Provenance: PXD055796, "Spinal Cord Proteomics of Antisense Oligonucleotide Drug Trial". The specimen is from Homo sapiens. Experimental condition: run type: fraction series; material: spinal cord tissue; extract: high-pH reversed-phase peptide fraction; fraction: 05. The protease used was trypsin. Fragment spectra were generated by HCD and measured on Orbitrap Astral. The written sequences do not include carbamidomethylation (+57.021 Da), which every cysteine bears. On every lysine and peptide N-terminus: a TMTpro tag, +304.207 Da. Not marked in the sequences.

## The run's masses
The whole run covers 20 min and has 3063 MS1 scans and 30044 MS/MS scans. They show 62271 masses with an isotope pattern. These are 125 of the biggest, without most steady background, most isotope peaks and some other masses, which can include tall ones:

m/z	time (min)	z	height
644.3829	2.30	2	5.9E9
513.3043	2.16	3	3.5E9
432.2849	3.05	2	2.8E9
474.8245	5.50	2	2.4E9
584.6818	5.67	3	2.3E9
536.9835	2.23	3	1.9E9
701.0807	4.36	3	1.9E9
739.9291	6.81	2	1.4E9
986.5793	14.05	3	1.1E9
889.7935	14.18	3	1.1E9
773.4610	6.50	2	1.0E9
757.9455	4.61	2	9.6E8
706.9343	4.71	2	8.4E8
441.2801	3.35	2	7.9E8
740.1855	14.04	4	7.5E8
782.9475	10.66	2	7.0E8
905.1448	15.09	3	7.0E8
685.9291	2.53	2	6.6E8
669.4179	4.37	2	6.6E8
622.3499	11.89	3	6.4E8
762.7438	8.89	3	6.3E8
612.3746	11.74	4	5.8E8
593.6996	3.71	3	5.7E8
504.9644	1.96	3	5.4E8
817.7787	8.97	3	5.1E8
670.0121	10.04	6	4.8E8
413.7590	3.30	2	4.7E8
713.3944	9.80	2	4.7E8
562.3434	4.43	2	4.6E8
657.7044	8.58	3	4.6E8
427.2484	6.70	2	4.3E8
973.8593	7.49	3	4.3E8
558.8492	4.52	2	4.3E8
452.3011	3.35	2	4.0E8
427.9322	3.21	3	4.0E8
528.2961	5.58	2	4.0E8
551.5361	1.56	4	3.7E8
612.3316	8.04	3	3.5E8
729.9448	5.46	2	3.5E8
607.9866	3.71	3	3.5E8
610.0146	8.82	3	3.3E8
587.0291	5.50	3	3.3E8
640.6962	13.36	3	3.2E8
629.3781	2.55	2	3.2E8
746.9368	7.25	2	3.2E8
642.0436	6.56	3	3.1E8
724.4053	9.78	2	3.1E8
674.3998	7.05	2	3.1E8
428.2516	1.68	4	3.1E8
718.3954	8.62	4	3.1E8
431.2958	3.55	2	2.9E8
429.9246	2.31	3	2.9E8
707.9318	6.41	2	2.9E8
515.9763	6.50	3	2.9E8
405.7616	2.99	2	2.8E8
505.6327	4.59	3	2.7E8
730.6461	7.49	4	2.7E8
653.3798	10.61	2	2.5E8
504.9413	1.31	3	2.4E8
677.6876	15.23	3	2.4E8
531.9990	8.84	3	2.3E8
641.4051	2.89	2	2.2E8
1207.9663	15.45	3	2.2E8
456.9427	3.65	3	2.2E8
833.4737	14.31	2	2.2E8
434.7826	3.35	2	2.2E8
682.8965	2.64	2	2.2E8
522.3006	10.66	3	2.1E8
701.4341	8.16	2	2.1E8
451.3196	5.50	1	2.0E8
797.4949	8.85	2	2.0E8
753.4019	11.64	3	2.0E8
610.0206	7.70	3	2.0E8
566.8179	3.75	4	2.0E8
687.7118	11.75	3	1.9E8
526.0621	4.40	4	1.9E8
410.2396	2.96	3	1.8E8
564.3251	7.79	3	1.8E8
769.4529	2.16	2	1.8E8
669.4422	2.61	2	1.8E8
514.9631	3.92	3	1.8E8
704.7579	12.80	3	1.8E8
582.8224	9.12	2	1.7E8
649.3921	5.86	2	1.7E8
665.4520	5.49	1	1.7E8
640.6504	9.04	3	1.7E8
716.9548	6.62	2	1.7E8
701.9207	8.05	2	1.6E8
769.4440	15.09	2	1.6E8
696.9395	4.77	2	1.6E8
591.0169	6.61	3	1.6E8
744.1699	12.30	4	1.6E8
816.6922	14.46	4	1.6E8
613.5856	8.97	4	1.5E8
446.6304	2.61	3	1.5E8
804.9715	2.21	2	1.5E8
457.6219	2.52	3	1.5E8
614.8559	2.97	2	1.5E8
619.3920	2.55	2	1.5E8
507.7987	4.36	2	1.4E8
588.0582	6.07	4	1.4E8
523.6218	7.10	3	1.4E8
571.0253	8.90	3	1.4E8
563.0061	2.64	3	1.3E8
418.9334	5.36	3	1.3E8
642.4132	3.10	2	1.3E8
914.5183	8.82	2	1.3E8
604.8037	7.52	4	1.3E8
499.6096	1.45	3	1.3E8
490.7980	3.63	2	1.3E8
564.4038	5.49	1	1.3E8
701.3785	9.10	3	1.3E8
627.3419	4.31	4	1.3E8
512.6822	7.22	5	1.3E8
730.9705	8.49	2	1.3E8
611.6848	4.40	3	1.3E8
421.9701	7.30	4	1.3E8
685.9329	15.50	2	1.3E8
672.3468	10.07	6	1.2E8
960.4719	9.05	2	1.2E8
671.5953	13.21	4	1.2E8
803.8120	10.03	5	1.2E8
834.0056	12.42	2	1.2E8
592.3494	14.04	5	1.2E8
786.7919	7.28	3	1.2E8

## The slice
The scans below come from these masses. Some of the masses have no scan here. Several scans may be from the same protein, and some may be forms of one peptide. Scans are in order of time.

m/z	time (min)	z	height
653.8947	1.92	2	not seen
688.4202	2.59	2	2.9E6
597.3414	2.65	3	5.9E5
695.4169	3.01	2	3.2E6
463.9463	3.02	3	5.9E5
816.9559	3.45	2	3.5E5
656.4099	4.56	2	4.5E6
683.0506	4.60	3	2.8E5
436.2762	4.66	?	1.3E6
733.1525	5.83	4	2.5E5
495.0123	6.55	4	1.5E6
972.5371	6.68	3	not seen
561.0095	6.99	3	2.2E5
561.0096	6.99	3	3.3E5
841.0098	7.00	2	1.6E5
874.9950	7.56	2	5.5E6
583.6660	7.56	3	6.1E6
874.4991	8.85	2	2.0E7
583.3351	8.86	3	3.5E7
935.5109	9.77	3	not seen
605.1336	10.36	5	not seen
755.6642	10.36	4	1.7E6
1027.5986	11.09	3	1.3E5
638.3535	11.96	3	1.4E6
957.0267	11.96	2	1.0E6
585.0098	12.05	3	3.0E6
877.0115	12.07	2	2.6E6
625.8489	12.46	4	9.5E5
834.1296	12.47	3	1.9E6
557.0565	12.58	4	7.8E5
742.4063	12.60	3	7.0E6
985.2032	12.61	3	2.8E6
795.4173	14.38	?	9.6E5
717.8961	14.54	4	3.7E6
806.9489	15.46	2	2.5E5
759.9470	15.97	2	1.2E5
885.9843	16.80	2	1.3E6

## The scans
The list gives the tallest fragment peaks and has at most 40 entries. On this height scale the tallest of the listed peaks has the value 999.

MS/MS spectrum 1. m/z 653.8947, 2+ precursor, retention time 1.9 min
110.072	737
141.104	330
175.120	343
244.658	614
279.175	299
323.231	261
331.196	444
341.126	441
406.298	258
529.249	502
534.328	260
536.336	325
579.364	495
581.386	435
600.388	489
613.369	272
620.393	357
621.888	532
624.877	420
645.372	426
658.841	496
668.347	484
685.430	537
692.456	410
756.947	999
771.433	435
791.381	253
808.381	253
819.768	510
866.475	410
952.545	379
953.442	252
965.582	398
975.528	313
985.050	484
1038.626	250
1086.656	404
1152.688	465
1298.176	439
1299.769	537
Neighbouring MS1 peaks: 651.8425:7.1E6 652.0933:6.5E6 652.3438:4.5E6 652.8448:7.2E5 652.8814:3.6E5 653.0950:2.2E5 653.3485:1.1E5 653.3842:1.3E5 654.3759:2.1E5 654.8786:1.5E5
Labelled peaks: nothing assigned
Putative IDs: unassigned

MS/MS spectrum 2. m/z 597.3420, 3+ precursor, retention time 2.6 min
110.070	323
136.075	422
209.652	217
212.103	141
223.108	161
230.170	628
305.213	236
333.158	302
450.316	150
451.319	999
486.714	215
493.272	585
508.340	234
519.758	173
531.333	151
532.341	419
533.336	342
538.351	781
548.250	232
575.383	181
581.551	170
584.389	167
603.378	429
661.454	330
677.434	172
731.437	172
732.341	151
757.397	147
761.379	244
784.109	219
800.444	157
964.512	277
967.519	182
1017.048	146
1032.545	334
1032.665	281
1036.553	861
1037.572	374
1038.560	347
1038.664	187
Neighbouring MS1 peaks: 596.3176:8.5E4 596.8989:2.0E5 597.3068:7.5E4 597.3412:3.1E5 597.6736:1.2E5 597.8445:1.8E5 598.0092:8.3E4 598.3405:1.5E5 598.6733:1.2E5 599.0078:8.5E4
Labelled peaks: 451.319 [y1], 538.351 [y2], 532.341 [b3], 603.378 [b4], 731.437 [b5], 493.272 [b7-17(2+)], 575.383 [a4], 136.075 [Imm-Y], 305.213 [intact tag]
Putative IDs:
* IGGAQN(deam)RSYSK	70%
* IGGAQNRSYSK via the M+1 peak	15%
* anything else	15%

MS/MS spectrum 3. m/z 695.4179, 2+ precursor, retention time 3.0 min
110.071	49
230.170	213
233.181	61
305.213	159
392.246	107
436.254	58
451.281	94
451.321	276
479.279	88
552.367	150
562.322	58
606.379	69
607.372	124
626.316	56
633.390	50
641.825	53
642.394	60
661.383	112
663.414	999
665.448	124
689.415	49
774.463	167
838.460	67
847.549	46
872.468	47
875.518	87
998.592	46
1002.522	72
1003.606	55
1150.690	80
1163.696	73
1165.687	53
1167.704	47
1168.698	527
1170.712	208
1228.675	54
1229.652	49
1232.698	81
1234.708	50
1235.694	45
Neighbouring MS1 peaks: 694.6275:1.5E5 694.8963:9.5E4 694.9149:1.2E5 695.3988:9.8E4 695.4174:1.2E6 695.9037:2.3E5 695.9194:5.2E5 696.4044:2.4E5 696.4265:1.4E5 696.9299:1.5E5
Labelled peaks: 451.321 [y1], 552.367 [y2], 665.448 [y3], 998.592 [y6], 392.246 [b1], 479.279 [b2], 626.316 [b3], 838.460 [b5], 661.383 [b4-64], 774.463 [b5-64], 875.518 [b6-64], 451.281 [a2], 663.414 [prec-64(2+)], 305.213 [intact tag]
Putative IDs:
* SSM(ox)VLTK	99%

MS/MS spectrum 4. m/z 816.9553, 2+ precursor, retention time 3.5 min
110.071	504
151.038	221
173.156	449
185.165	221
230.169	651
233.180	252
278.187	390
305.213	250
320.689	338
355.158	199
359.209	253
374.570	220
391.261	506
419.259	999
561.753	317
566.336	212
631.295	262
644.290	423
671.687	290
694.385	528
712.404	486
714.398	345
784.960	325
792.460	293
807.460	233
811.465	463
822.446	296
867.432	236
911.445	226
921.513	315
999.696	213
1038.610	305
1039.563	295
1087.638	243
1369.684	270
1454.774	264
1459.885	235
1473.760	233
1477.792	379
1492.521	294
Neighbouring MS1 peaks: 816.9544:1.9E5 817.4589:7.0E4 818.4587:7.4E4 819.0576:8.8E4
Labelled peaks: 712.404 [y3], 811.465 [y4], 419.259 [b1], 566.336 [b2], 694.385 [b3], 822.446 [b4], 921.513 [b5], 391.261 [a1], 305.213 [intact tag]
Putative IDs:
* NFQQVCTK	99%

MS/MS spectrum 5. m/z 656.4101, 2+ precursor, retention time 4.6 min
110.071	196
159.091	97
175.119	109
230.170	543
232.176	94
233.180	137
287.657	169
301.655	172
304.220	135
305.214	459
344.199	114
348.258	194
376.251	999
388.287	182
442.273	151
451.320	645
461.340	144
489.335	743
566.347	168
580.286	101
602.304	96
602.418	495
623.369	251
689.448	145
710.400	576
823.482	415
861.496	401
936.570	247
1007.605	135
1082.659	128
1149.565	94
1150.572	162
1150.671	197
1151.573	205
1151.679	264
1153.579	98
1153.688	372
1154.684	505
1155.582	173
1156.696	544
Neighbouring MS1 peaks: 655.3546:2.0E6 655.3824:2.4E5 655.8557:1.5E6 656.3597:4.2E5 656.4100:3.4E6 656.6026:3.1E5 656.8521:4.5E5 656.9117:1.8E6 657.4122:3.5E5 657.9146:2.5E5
Labelled peaks: 451.320 [y1], 566.347 [y2], 623.369 [y3], 710.400 [y4], 823.482 [y5], 936.570 [y6], 376.251 [b1], 489.335 [b2], 602.418 [b3], 689.448 [b4], 861.496 [b6], 348.258 [a1], 461.340 [a2], 305.214 [intact tag]
Putative IDs:
* AILSGDK	99%

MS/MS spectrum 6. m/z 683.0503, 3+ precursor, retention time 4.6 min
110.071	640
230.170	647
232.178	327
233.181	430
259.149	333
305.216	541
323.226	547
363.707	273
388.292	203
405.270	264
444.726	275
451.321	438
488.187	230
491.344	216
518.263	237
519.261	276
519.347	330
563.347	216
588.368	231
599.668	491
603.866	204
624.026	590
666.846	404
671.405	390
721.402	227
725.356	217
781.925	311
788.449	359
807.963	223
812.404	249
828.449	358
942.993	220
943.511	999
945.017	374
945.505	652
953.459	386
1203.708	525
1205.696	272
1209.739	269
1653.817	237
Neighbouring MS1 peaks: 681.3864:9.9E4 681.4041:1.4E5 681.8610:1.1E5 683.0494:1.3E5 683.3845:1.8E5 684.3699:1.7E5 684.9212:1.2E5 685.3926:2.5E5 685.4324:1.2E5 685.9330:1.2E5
Labelled peaks: nothing assigned
Putative IDs: unknown

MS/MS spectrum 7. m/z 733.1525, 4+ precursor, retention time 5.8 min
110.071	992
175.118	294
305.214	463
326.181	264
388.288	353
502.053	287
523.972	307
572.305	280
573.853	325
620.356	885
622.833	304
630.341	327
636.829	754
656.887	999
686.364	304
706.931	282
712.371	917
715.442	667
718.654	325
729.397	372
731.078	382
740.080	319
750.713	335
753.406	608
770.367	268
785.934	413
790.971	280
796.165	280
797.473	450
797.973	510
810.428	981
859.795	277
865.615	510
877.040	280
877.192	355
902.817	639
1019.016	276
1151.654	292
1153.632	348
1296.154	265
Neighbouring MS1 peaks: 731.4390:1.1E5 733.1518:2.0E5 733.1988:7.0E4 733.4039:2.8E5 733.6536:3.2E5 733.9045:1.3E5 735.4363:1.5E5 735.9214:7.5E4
Labelled peaks: 175.118 [y1], 712.371 [y8], 656.887 [y11(2+)], 753.406 [b4], 810.428 [b5], 572.305 [b8(2+)], 636.829 [b9(2+)], 686.364 [b10(2+)], 740.080 [b15(3+)], 326.181 [y3-17], 110.071 [Imm-H], 305.214 [intact tag]
Putative IDs:
* GLYDGPVHEVM(ox)VPAKPGSGAPAR	90%

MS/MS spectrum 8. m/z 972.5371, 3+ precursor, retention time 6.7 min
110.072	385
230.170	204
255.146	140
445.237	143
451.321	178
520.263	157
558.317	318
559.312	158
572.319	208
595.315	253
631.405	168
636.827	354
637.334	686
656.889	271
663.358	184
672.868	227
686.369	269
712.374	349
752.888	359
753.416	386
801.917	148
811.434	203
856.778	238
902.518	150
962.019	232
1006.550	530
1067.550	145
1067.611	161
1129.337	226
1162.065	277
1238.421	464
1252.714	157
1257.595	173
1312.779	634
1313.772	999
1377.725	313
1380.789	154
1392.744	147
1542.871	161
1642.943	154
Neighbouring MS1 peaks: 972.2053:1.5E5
Labelled peaks: 712.374 [y8], 1312.779 [y11], 656.889 [y11(2+)], 1542.871 [y13], 753.416 [b4], 1006.550 [b7], 572.319 [b8(2+)], 636.827 [b9(2+)], 686.369 [b10(2+)], 110.072 [Imm-H], 637.334 [b9(2+) M+1], 1313.772 [y11 M+1]
Putative IDs:
* GLYDGPVHEVMVPAKPGSGAPAR via the M+2 peak	90%

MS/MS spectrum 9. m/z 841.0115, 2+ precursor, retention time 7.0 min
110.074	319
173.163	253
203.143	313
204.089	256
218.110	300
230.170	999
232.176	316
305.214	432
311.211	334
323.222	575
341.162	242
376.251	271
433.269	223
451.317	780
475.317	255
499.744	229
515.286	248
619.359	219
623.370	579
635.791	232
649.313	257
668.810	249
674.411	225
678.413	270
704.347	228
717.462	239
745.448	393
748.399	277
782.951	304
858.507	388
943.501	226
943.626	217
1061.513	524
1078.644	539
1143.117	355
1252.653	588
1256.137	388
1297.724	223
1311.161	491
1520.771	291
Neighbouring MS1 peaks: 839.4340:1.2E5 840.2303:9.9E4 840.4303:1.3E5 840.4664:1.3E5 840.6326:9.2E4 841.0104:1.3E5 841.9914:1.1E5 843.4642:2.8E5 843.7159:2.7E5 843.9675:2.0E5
Compared with scan 5, this peptide measures about 369.20 Da heavier. Shared peaks include that scan's b1, y1 and y3.
Labelled peaks: 451.317 [y1], 623.370 [y3], 1078.644 [y8], 376.251 [b1], 475.317 [b2], 674.411 [b4], 745.448 [b5], 305.214 [intact tag]
Putative IDs:
* AVQAAILSGDK	99%

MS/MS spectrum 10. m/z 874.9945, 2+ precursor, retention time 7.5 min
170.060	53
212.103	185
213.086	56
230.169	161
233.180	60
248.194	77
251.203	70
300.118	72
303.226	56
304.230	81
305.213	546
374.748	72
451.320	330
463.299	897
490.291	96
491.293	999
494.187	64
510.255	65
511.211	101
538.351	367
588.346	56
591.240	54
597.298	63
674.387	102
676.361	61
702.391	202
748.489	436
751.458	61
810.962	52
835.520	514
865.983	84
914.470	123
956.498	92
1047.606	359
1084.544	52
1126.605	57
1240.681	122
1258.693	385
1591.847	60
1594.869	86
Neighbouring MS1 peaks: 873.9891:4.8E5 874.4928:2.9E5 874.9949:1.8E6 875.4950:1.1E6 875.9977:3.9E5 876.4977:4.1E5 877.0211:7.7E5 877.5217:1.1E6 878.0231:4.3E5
Labelled peaks: 451.320 [y1], 538.351 [y2], 748.489 [y4], 835.520 [y5], 1047.606 [y7], 1258.693 [y9], 491.293 [b1], 588.346 [b2], 702.391 [b3], 914.470 [b5], 1240.681 [y9-18], 463.299 [a1], 674.387 [a3], 865.983 [prec-18(2+)], 212.103 [int PN], 213.086 [int PD], 300.118 [int PDS], 510.255 [int PDSPI], 511.211 [int PNPDS], 305.213 [intact tag]
Putative IDs:
* WPNPDSPISK	99%

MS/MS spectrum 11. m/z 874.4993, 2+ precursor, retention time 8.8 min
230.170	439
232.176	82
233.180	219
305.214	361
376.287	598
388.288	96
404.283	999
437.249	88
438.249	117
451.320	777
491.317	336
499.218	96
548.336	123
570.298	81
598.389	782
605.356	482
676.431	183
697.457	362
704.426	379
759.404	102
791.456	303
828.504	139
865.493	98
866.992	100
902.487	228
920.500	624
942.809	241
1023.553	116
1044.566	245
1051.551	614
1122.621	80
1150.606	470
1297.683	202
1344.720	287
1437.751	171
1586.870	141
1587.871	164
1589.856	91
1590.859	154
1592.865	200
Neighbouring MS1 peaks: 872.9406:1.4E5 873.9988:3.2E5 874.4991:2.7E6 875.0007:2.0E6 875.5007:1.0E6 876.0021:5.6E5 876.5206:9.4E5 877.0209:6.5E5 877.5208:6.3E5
Labelled peaks: 451.320 [y1], 598.389 [y2], 697.457 [y3], 828.504 [y4], 1044.566 [y6], 1344.720 [y10], 404.283 [b1], 491.317 [b2], 548.336 [b3], 605.356 [b4], 704.426 [b5], 791.456 [b6], 920.500 [b7], 1051.551 [b8], 1150.606 [b9], 1297.683 [b10], 902.487 [b7-18], 376.287 [a1], 676.431 [a5], 1023.553 [a8], 1122.621 [a9], 865.493 [prec-18(2+)], 305.214 [intact tag]
Putative IDs:
* VSGGVSEMVFK	99%

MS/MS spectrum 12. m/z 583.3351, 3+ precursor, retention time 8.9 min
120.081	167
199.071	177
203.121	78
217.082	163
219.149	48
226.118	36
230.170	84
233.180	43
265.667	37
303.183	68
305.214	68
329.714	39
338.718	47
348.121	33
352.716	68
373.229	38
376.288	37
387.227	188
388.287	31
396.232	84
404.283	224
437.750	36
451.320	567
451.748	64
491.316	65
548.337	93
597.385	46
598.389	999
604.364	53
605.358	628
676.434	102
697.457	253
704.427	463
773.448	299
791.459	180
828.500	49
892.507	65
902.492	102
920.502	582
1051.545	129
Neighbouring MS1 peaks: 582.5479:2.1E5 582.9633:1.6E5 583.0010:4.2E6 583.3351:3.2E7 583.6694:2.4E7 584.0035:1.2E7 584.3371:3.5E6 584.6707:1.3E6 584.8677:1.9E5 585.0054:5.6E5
The same neutral mass as scan 11, in a different charge state and at about the same time. The peaks in common include that scan's b5, b6, b7, b8, y1, y2, y3 and y4.
Labelled peaks: 451.320 [y1], 598.389 [y2], 697.457 [y3], 828.500 [y4], 404.283 [b1], 491.316 [b2], 548.337 [b3], 605.358 [b4], 704.427 [b5], 791.459 [b6], 920.502 [b7], 1051.545 [b8], 773.448 [b6-18], 902.492 [b7-18], 376.288 [a1], 676.434 [a5], 892.507 [a7], 199.071 [int SE-18], 217.082 [int SE], 348.121 [int SEM], 120.081 [Imm-F], 305.214 [intact tag]
Putative IDs:
* VSGGVSEMVFK	99%

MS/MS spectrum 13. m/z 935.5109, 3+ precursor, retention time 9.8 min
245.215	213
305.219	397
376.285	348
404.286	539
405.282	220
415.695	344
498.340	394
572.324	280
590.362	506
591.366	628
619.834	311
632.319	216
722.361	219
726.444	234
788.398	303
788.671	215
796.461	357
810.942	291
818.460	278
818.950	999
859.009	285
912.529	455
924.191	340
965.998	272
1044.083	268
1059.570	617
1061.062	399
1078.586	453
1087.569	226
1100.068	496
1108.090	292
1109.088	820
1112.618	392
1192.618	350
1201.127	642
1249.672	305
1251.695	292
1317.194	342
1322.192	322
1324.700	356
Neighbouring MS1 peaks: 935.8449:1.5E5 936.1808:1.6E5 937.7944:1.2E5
Labelled peaks: 498.340 [y4], 726.444 [y6], 818.460 [y14(2+)], 1059.570 [y19(2+)], 1108.090 [y20(2+)], 1201.127 [y21(2+)], 404.286 [b1], 590.362 [b2], 912.529 [b6], 1192.618 [y21-17(2+)], 1249.672 [b9-17], 376.285 [a1]
Putative IDs:
* VWPPGAQEPCTVRPAQVEPLLR	90%

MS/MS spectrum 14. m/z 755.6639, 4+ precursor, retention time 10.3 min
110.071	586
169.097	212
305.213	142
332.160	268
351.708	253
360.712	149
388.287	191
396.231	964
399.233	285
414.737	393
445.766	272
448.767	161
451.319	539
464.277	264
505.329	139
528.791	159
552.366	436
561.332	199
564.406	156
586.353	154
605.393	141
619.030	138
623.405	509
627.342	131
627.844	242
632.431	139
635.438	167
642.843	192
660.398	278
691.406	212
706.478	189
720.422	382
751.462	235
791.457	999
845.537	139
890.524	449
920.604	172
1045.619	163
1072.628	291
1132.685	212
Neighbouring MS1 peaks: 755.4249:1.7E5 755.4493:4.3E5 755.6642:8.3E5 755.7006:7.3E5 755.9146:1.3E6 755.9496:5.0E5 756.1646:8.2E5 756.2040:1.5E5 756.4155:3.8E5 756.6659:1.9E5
Labelled peaks: 451.319 [y1], 552.366 [y2], 623.405 [y3], 751.462 [y4], 505.329 [b2], 720.422 [b4], 791.457 [b5], 890.524 [b6], 605.393 [y3-18], 1072.628 [b8-18], 332.160 [int PAY], 305.213 [intact tag]
Putative IDs:
* TVTNAVVTVPAYFN(deam)DSQRQATK	60%
* TVTNAVVTVPAYFNDSQ(deam)RQATK	20%
* TVTNAVVTVPAYFNDSQRQ(deam)ATK	10%

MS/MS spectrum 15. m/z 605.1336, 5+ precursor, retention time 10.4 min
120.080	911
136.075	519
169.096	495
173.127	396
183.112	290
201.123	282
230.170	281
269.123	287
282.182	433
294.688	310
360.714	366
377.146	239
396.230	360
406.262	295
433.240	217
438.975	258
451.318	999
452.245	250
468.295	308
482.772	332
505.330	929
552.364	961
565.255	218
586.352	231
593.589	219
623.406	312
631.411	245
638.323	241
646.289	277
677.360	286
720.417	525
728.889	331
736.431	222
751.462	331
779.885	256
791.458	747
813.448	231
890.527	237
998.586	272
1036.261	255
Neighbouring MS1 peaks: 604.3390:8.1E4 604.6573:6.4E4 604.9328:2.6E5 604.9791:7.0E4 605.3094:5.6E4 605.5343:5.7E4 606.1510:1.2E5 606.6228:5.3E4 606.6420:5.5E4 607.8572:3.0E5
Labelled peaks: 451.318 [y1], 552.364 [y2], 623.406 [y3], 751.462 [y4], 406.262 [b1], 505.330 [b2], 720.417 [b4], 791.458 [b5], 890.527 [b6], 169.096 [int PA], 173.127 [int VT-28], 183.112 [int VT-18], 201.123 [int VT], 120.080 [Imm-F], 136.075 [Imm-Y]
Putative IDs:
* TVTNAVVTVPAYFN(deam)DSQRQATK via the M+2 peak	60%
* TVTNAVVTVPAYFNDSQ(deam)RQATK via the M+2 peak	20%
* TVTNAVVTVPAYFNDSQRQ(deam)ATK via the M+2 peak	5%

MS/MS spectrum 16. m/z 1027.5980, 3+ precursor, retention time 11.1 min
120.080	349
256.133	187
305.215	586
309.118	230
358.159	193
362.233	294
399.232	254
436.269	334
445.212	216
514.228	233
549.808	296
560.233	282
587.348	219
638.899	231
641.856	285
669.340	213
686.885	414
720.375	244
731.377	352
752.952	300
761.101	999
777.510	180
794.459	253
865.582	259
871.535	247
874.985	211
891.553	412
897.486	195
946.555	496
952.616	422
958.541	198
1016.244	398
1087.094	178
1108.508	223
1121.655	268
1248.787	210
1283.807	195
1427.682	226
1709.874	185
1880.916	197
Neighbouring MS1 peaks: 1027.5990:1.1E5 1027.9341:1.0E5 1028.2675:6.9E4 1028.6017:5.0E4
Labelled peaks: 777.510 [y4], 891.553 [y5], 865.582 [b2], 952.616 [b3], 638.899 [b6(2+)], 752.952 [b8(2+)], 874.985 [b10(2+)], 1087.094 [b14-17(2+)], 305.215 [intact tag]
Putative IDs:
* KQSPINIDEDLTQVNVNLK	90%

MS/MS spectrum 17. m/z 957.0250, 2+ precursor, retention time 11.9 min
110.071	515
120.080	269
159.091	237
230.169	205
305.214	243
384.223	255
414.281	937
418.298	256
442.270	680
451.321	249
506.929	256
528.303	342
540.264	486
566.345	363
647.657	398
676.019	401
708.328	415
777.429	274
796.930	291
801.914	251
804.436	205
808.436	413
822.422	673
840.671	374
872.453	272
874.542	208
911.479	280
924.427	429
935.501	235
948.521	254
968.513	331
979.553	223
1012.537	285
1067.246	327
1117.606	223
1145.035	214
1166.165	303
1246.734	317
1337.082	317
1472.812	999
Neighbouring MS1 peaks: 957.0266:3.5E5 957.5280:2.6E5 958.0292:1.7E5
Labelled peaks: 451.321 [y1], 566.345 [y2], 979.553 [y5], 708.328 [b3], 948.521 [prec-17(2+)], 159.091 [Imm-W], 305.214 [intact tag]
Putative IDs:
* CNEIINWLDK	90%

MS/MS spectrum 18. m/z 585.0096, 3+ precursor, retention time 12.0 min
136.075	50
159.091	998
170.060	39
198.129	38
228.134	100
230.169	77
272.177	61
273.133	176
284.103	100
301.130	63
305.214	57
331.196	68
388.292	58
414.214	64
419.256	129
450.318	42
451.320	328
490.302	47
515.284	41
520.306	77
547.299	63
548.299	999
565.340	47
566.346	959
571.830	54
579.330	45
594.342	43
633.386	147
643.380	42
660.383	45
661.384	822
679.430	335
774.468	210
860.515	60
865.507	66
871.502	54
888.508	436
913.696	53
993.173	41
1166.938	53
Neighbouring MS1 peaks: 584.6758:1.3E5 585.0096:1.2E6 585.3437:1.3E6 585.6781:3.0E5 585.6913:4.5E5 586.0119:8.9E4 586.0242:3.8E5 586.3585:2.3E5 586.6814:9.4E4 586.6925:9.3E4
Against scan 17, this peptide measures about 160.03 Da lighter. Shared peaks include that scan's y1 and y2. Shifted by that mass: scan 17's b3 to 548.299 (b2 here).
Labelled peaks: 451.320 [y1], 566.346 [y2], 679.430 [y3], 865.507 [y4], 419.256 [b1], 548.299 [b2], 661.384 [b3], 774.468 [b4], 888.508 [b5], 520.306 [a2], 633.386 [a3], 860.515 [a5], 579.330 [prec-17(3+)], 228.134 [int IN], 273.133 [int NW-28], 301.130 [int NW], 414.214 [int INW], 159.091 [Imm-W], 305.214 [intact tag]
Putative IDs:
* NEIINWLDK	99%

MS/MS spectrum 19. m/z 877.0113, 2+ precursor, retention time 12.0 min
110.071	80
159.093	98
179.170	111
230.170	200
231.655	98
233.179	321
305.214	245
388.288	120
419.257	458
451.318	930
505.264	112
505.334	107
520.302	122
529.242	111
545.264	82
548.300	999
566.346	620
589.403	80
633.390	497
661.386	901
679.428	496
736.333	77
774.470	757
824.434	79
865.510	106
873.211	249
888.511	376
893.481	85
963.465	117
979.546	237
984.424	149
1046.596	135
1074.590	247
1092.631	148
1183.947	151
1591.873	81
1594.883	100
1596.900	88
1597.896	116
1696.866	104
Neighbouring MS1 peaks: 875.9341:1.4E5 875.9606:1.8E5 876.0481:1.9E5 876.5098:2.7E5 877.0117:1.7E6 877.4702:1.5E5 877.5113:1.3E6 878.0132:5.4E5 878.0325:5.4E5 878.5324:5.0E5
Same neutral mass as scan 18, in a different charge state and at about the same time. Shared peaks include that scan's b2, b3, b4, b5, y1, y2, y3 and y4.
Labelled peaks: 451.318 [y1], 566.346 [y2], 679.428 [y3], 865.510 [y4], 979.546 [y5], 1092.631 [y6], 419.257 [b1], 548.300 [b2], 661.386 [b3], 774.470 [b4], 888.511 [b5], 1074.590 [b6], 520.302 [a2], 633.390 [a3], 1046.596 [a6], 529.242 [int NWLD], 159.093 [Imm-W], 305.214 [intact tag]
Putative IDs:
* NEIINWLDK	99%

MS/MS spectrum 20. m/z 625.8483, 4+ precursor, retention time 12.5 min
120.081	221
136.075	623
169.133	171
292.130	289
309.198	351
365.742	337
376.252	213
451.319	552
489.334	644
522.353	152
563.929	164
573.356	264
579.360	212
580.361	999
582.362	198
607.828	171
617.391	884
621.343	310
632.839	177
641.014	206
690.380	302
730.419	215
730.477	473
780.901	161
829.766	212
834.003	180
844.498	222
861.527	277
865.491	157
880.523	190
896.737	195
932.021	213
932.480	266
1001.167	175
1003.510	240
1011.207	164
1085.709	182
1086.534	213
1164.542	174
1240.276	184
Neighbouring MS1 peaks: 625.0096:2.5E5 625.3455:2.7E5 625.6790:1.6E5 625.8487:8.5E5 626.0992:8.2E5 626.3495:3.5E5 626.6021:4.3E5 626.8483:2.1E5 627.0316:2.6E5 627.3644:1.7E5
Labelled peaks: 451.319 [y1], 580.361 [y2], 865.491 [y5], 376.252 [b1], 489.334 [b2], 617.391 [b3], 730.477 [b4], 844.498 [b5-17], 621.343 [prec-18(4+)], 292.130 [int YQ], 136.075 [Imm-Y]
Putative IDs:
* AIQIMYQNLQQDGLEK	99%

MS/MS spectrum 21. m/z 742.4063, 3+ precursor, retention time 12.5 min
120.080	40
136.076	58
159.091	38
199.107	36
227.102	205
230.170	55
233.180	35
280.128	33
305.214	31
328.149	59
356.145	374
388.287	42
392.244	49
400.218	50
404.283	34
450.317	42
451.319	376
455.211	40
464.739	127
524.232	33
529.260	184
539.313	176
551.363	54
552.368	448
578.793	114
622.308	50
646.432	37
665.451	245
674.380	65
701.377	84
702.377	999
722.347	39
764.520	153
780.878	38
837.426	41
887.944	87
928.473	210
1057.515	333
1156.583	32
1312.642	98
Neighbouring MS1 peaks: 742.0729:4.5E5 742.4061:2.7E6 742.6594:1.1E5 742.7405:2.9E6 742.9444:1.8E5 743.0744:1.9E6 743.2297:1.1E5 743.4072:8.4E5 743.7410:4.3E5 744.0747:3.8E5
Against scan 3, this peptide measures about 835.38 Da heavier. Shared peaks include that scan's b1, y1, y2 and y3.
Labelled peaks: 451.319 [y1], 552.368 [y2], 665.451 [y3], 764.520 [y4], 392.244 [b1], 539.313 [b2], 702.377 [b3], 928.473 [b5], 1057.515 [b6], 1156.583 [b7], 1312.642 [b9-18], 674.380 [a3], 199.107 [int PE-28], 227.102 [int PE], 356.145 [int PEE], 455.211 [int PEEV], 120.080 [Imm-F], 136.076 [Imm-Y], 305.214 [intact tag]
Putative IDs:
* SFYPEEVSSMVLTK	99%

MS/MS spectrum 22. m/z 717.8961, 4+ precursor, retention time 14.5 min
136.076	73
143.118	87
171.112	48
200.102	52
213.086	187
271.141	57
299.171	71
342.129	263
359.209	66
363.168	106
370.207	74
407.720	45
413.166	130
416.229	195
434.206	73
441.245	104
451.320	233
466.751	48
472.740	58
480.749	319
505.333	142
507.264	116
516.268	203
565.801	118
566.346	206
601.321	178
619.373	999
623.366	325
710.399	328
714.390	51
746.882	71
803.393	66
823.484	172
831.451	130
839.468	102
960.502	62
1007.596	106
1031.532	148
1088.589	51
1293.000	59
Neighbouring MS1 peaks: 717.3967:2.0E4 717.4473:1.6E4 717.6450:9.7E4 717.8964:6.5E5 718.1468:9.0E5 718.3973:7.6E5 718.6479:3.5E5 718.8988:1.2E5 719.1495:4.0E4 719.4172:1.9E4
Against scan 5, this peptide measures about 1556.75 Da heavier. Recurring here: that scan's y1, y2, y3, y4 and y5.
Labelled peaks: 451.320 [y1], 566.346 [y2], 623.366 [y3], 710.399 [y4], 823.484 [y5], 1007.596 [y7], 505.333 [b2], 619.373 [b3], 831.451 [b5], 960.502 [b6], 1031.532 [b7], 143.118 [int AV-28], 171.112 [int AV], 200.102 [int QA], 213.086 [int PD], 271.141 [int QAA], 299.171 [int AVQ], 342.129 [int PDE], 363.168 [int AYGA], 370.207 [int AAVQ], 413.166 [int PDEA], 136.076 [Imm-Y]
Putative IDs:
* SINPDEAVAYGAAVQAAILSGDK	99%

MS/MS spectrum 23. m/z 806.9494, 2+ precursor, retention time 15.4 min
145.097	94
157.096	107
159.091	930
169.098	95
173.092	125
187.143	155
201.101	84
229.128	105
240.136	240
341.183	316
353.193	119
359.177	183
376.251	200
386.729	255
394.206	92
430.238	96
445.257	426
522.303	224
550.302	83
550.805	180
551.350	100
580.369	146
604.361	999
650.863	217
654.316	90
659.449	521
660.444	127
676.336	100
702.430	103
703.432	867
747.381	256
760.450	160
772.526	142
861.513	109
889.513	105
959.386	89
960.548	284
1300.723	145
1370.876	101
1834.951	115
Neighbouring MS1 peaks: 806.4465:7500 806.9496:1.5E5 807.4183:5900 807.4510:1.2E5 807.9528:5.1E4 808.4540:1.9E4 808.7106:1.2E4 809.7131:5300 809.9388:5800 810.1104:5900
Labelled peaks: 376.251 [b1], 604.361 [b3], 703.432 [b4], 889.513 [b5], 960.548 [b6], 1300.723 [b10-18], 861.513 [a5], 159.091 [Imm-W]
Putative IDs:
* ALDVWATGVTLY	70%
* anything else	30%

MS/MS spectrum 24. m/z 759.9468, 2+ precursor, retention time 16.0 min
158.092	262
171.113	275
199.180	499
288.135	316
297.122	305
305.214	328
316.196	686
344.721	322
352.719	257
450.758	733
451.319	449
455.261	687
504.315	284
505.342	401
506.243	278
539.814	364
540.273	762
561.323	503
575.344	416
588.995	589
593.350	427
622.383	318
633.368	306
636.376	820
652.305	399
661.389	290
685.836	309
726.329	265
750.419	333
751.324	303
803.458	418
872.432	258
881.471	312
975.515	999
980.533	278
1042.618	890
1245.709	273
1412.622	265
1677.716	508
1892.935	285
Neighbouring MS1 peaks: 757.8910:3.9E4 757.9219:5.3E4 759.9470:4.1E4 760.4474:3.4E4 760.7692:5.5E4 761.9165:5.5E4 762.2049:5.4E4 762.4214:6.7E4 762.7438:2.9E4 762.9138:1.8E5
Labelled peaks: 504.315 [b2], 575.344 [b3], 803.458 [b5], 305.214 [intact tag]
Putative IDs:
* QAALDPFILLN	35%
* anything else	65%

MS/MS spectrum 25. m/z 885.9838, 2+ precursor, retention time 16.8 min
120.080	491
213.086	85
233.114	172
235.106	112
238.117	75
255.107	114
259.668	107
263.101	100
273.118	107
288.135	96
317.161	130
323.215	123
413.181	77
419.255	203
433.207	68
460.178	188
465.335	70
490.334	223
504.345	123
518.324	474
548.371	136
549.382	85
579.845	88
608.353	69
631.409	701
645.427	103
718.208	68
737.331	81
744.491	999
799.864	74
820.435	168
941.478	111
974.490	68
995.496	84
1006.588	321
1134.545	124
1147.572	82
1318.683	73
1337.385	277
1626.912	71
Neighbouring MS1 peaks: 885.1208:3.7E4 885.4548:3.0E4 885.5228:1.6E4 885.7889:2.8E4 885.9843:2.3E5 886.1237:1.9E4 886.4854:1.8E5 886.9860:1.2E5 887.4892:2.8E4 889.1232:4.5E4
Labelled peaks: 233.114 [y2], 419.255 [b1], 518.324 [b2], 631.409 [b3], 744.491 [b4], 1006.588 [b6], 490.334 [a2], 235.106 [int FD-28], 263.101 [int FD], 273.118 [int GGGT], 433.207 [int FDLG], 120.080 [Imm-F]
Putative IDs:
* NVLIFDLGGGTFDV	80%
* anything else	20%

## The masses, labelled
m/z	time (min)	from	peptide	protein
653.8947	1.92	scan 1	unknown	-
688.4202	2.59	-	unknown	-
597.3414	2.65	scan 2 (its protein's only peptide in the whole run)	IGGAQN(deam)RSYSK (uncertain)	MIF (rests on one peptide)
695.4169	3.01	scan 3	SSM(ox)VLTK	HSPA8 (or a close relative)
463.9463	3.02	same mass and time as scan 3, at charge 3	SSM(ox)VLTK	HSPA8 (or a close relative)
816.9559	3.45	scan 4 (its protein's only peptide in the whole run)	NFQQVCTK	MOB3C (rests on one peptide)
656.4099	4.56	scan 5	AILSGDK	HSPA8
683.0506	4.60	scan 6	unknown	-
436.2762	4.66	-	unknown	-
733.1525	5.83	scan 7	GLYDGPVHEVM(ox)VPAKPGSGAPAR	DPYSL4
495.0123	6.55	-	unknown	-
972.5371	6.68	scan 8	GLYDGPVHEVMVPAKPGSGAPAR via the M+2 peak	DPYSL4
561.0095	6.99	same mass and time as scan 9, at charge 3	AVQAAILSGDK	HSPA8
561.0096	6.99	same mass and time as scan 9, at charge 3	AVQAAILSGDK	HSPA8
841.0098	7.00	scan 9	AVQAAILSGDK	HSPA8
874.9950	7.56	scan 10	WPNPDSPISK	PTPRZ1
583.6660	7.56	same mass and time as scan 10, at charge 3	WPNPDSPISK	PTPRZ1
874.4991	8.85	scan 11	VSGGVSEMVFK	PTPRZ1
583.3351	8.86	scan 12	VSGGVSEMVFK	PTPRZ1
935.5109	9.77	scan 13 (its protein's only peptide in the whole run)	VWPPGAQEPCTVRPAQVEPLLR	NAPRT (rests on one peptide)
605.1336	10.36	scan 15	TVTNAVVTVPAYFN(deam)DSQRQATK via the M+2 peak (uncertain)	HSPA8
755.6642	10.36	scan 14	TVTNAVVTVPAYFN(deam)DSQRQATK (uncertain)	HSPA8
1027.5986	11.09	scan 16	KQSPINIDEDLTQVNVNLK	PTPRZ1
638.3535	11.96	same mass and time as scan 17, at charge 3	CNEIINWLDK	HSPA8
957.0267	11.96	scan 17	CNEIINWLDK	HSPA8
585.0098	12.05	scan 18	NEIINWLDK	HSPA8
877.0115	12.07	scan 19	NEIINWLDK	HSPA8
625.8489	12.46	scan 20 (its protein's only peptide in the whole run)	AIQIMYQNLQQDGLEK	CPQ (rests on one peptide)
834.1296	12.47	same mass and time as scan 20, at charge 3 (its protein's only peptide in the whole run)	AIQIMYQNLQQDGLEK	CPQ (rests on one peptide)
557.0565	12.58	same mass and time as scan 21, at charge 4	SFYPEEVSSMVLTK	HSPA8
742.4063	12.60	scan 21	SFYPEEVSSMVLTK	HSPA8
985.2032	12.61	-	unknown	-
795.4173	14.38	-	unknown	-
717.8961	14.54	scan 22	SINPDEAVAYGAAVQAAILSGDK	HSPA8
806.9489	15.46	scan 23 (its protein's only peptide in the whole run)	ALDVWATGVTLY (uncertain)	CAMKK1, if the peptide is right (rests on one peptide)
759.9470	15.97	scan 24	QAALDPFILLN (only a guess)	PTPRZ1, if the peptide is right
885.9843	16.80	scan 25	NVLIFDLGGGTFDV (uncertain)	HSPA8 (or a close relative), if the peptide is right

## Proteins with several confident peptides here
- Scans 3, 5, 9, 14, 15, 17, 18, 19, 21 and 22: 8 peptides of Heat shock cognate 71 kDa protein (HSPA8, P11142). These scans cover residues 113-126, 138-159, 362-384 and 574-583 of its 646 residues. 1 of the peptides could also come from a close relative. Scan 25 may belong here too.
- Scans 10, 11, 12 and 16: 3 peptides of Receptor-type tyrosine-protein phosphatase zeta (PTPRZ1, P23471). These scans cover residues 60-78, 112-122 and 2191-2200 of its 2315 residues. Scan 24 may belong here too.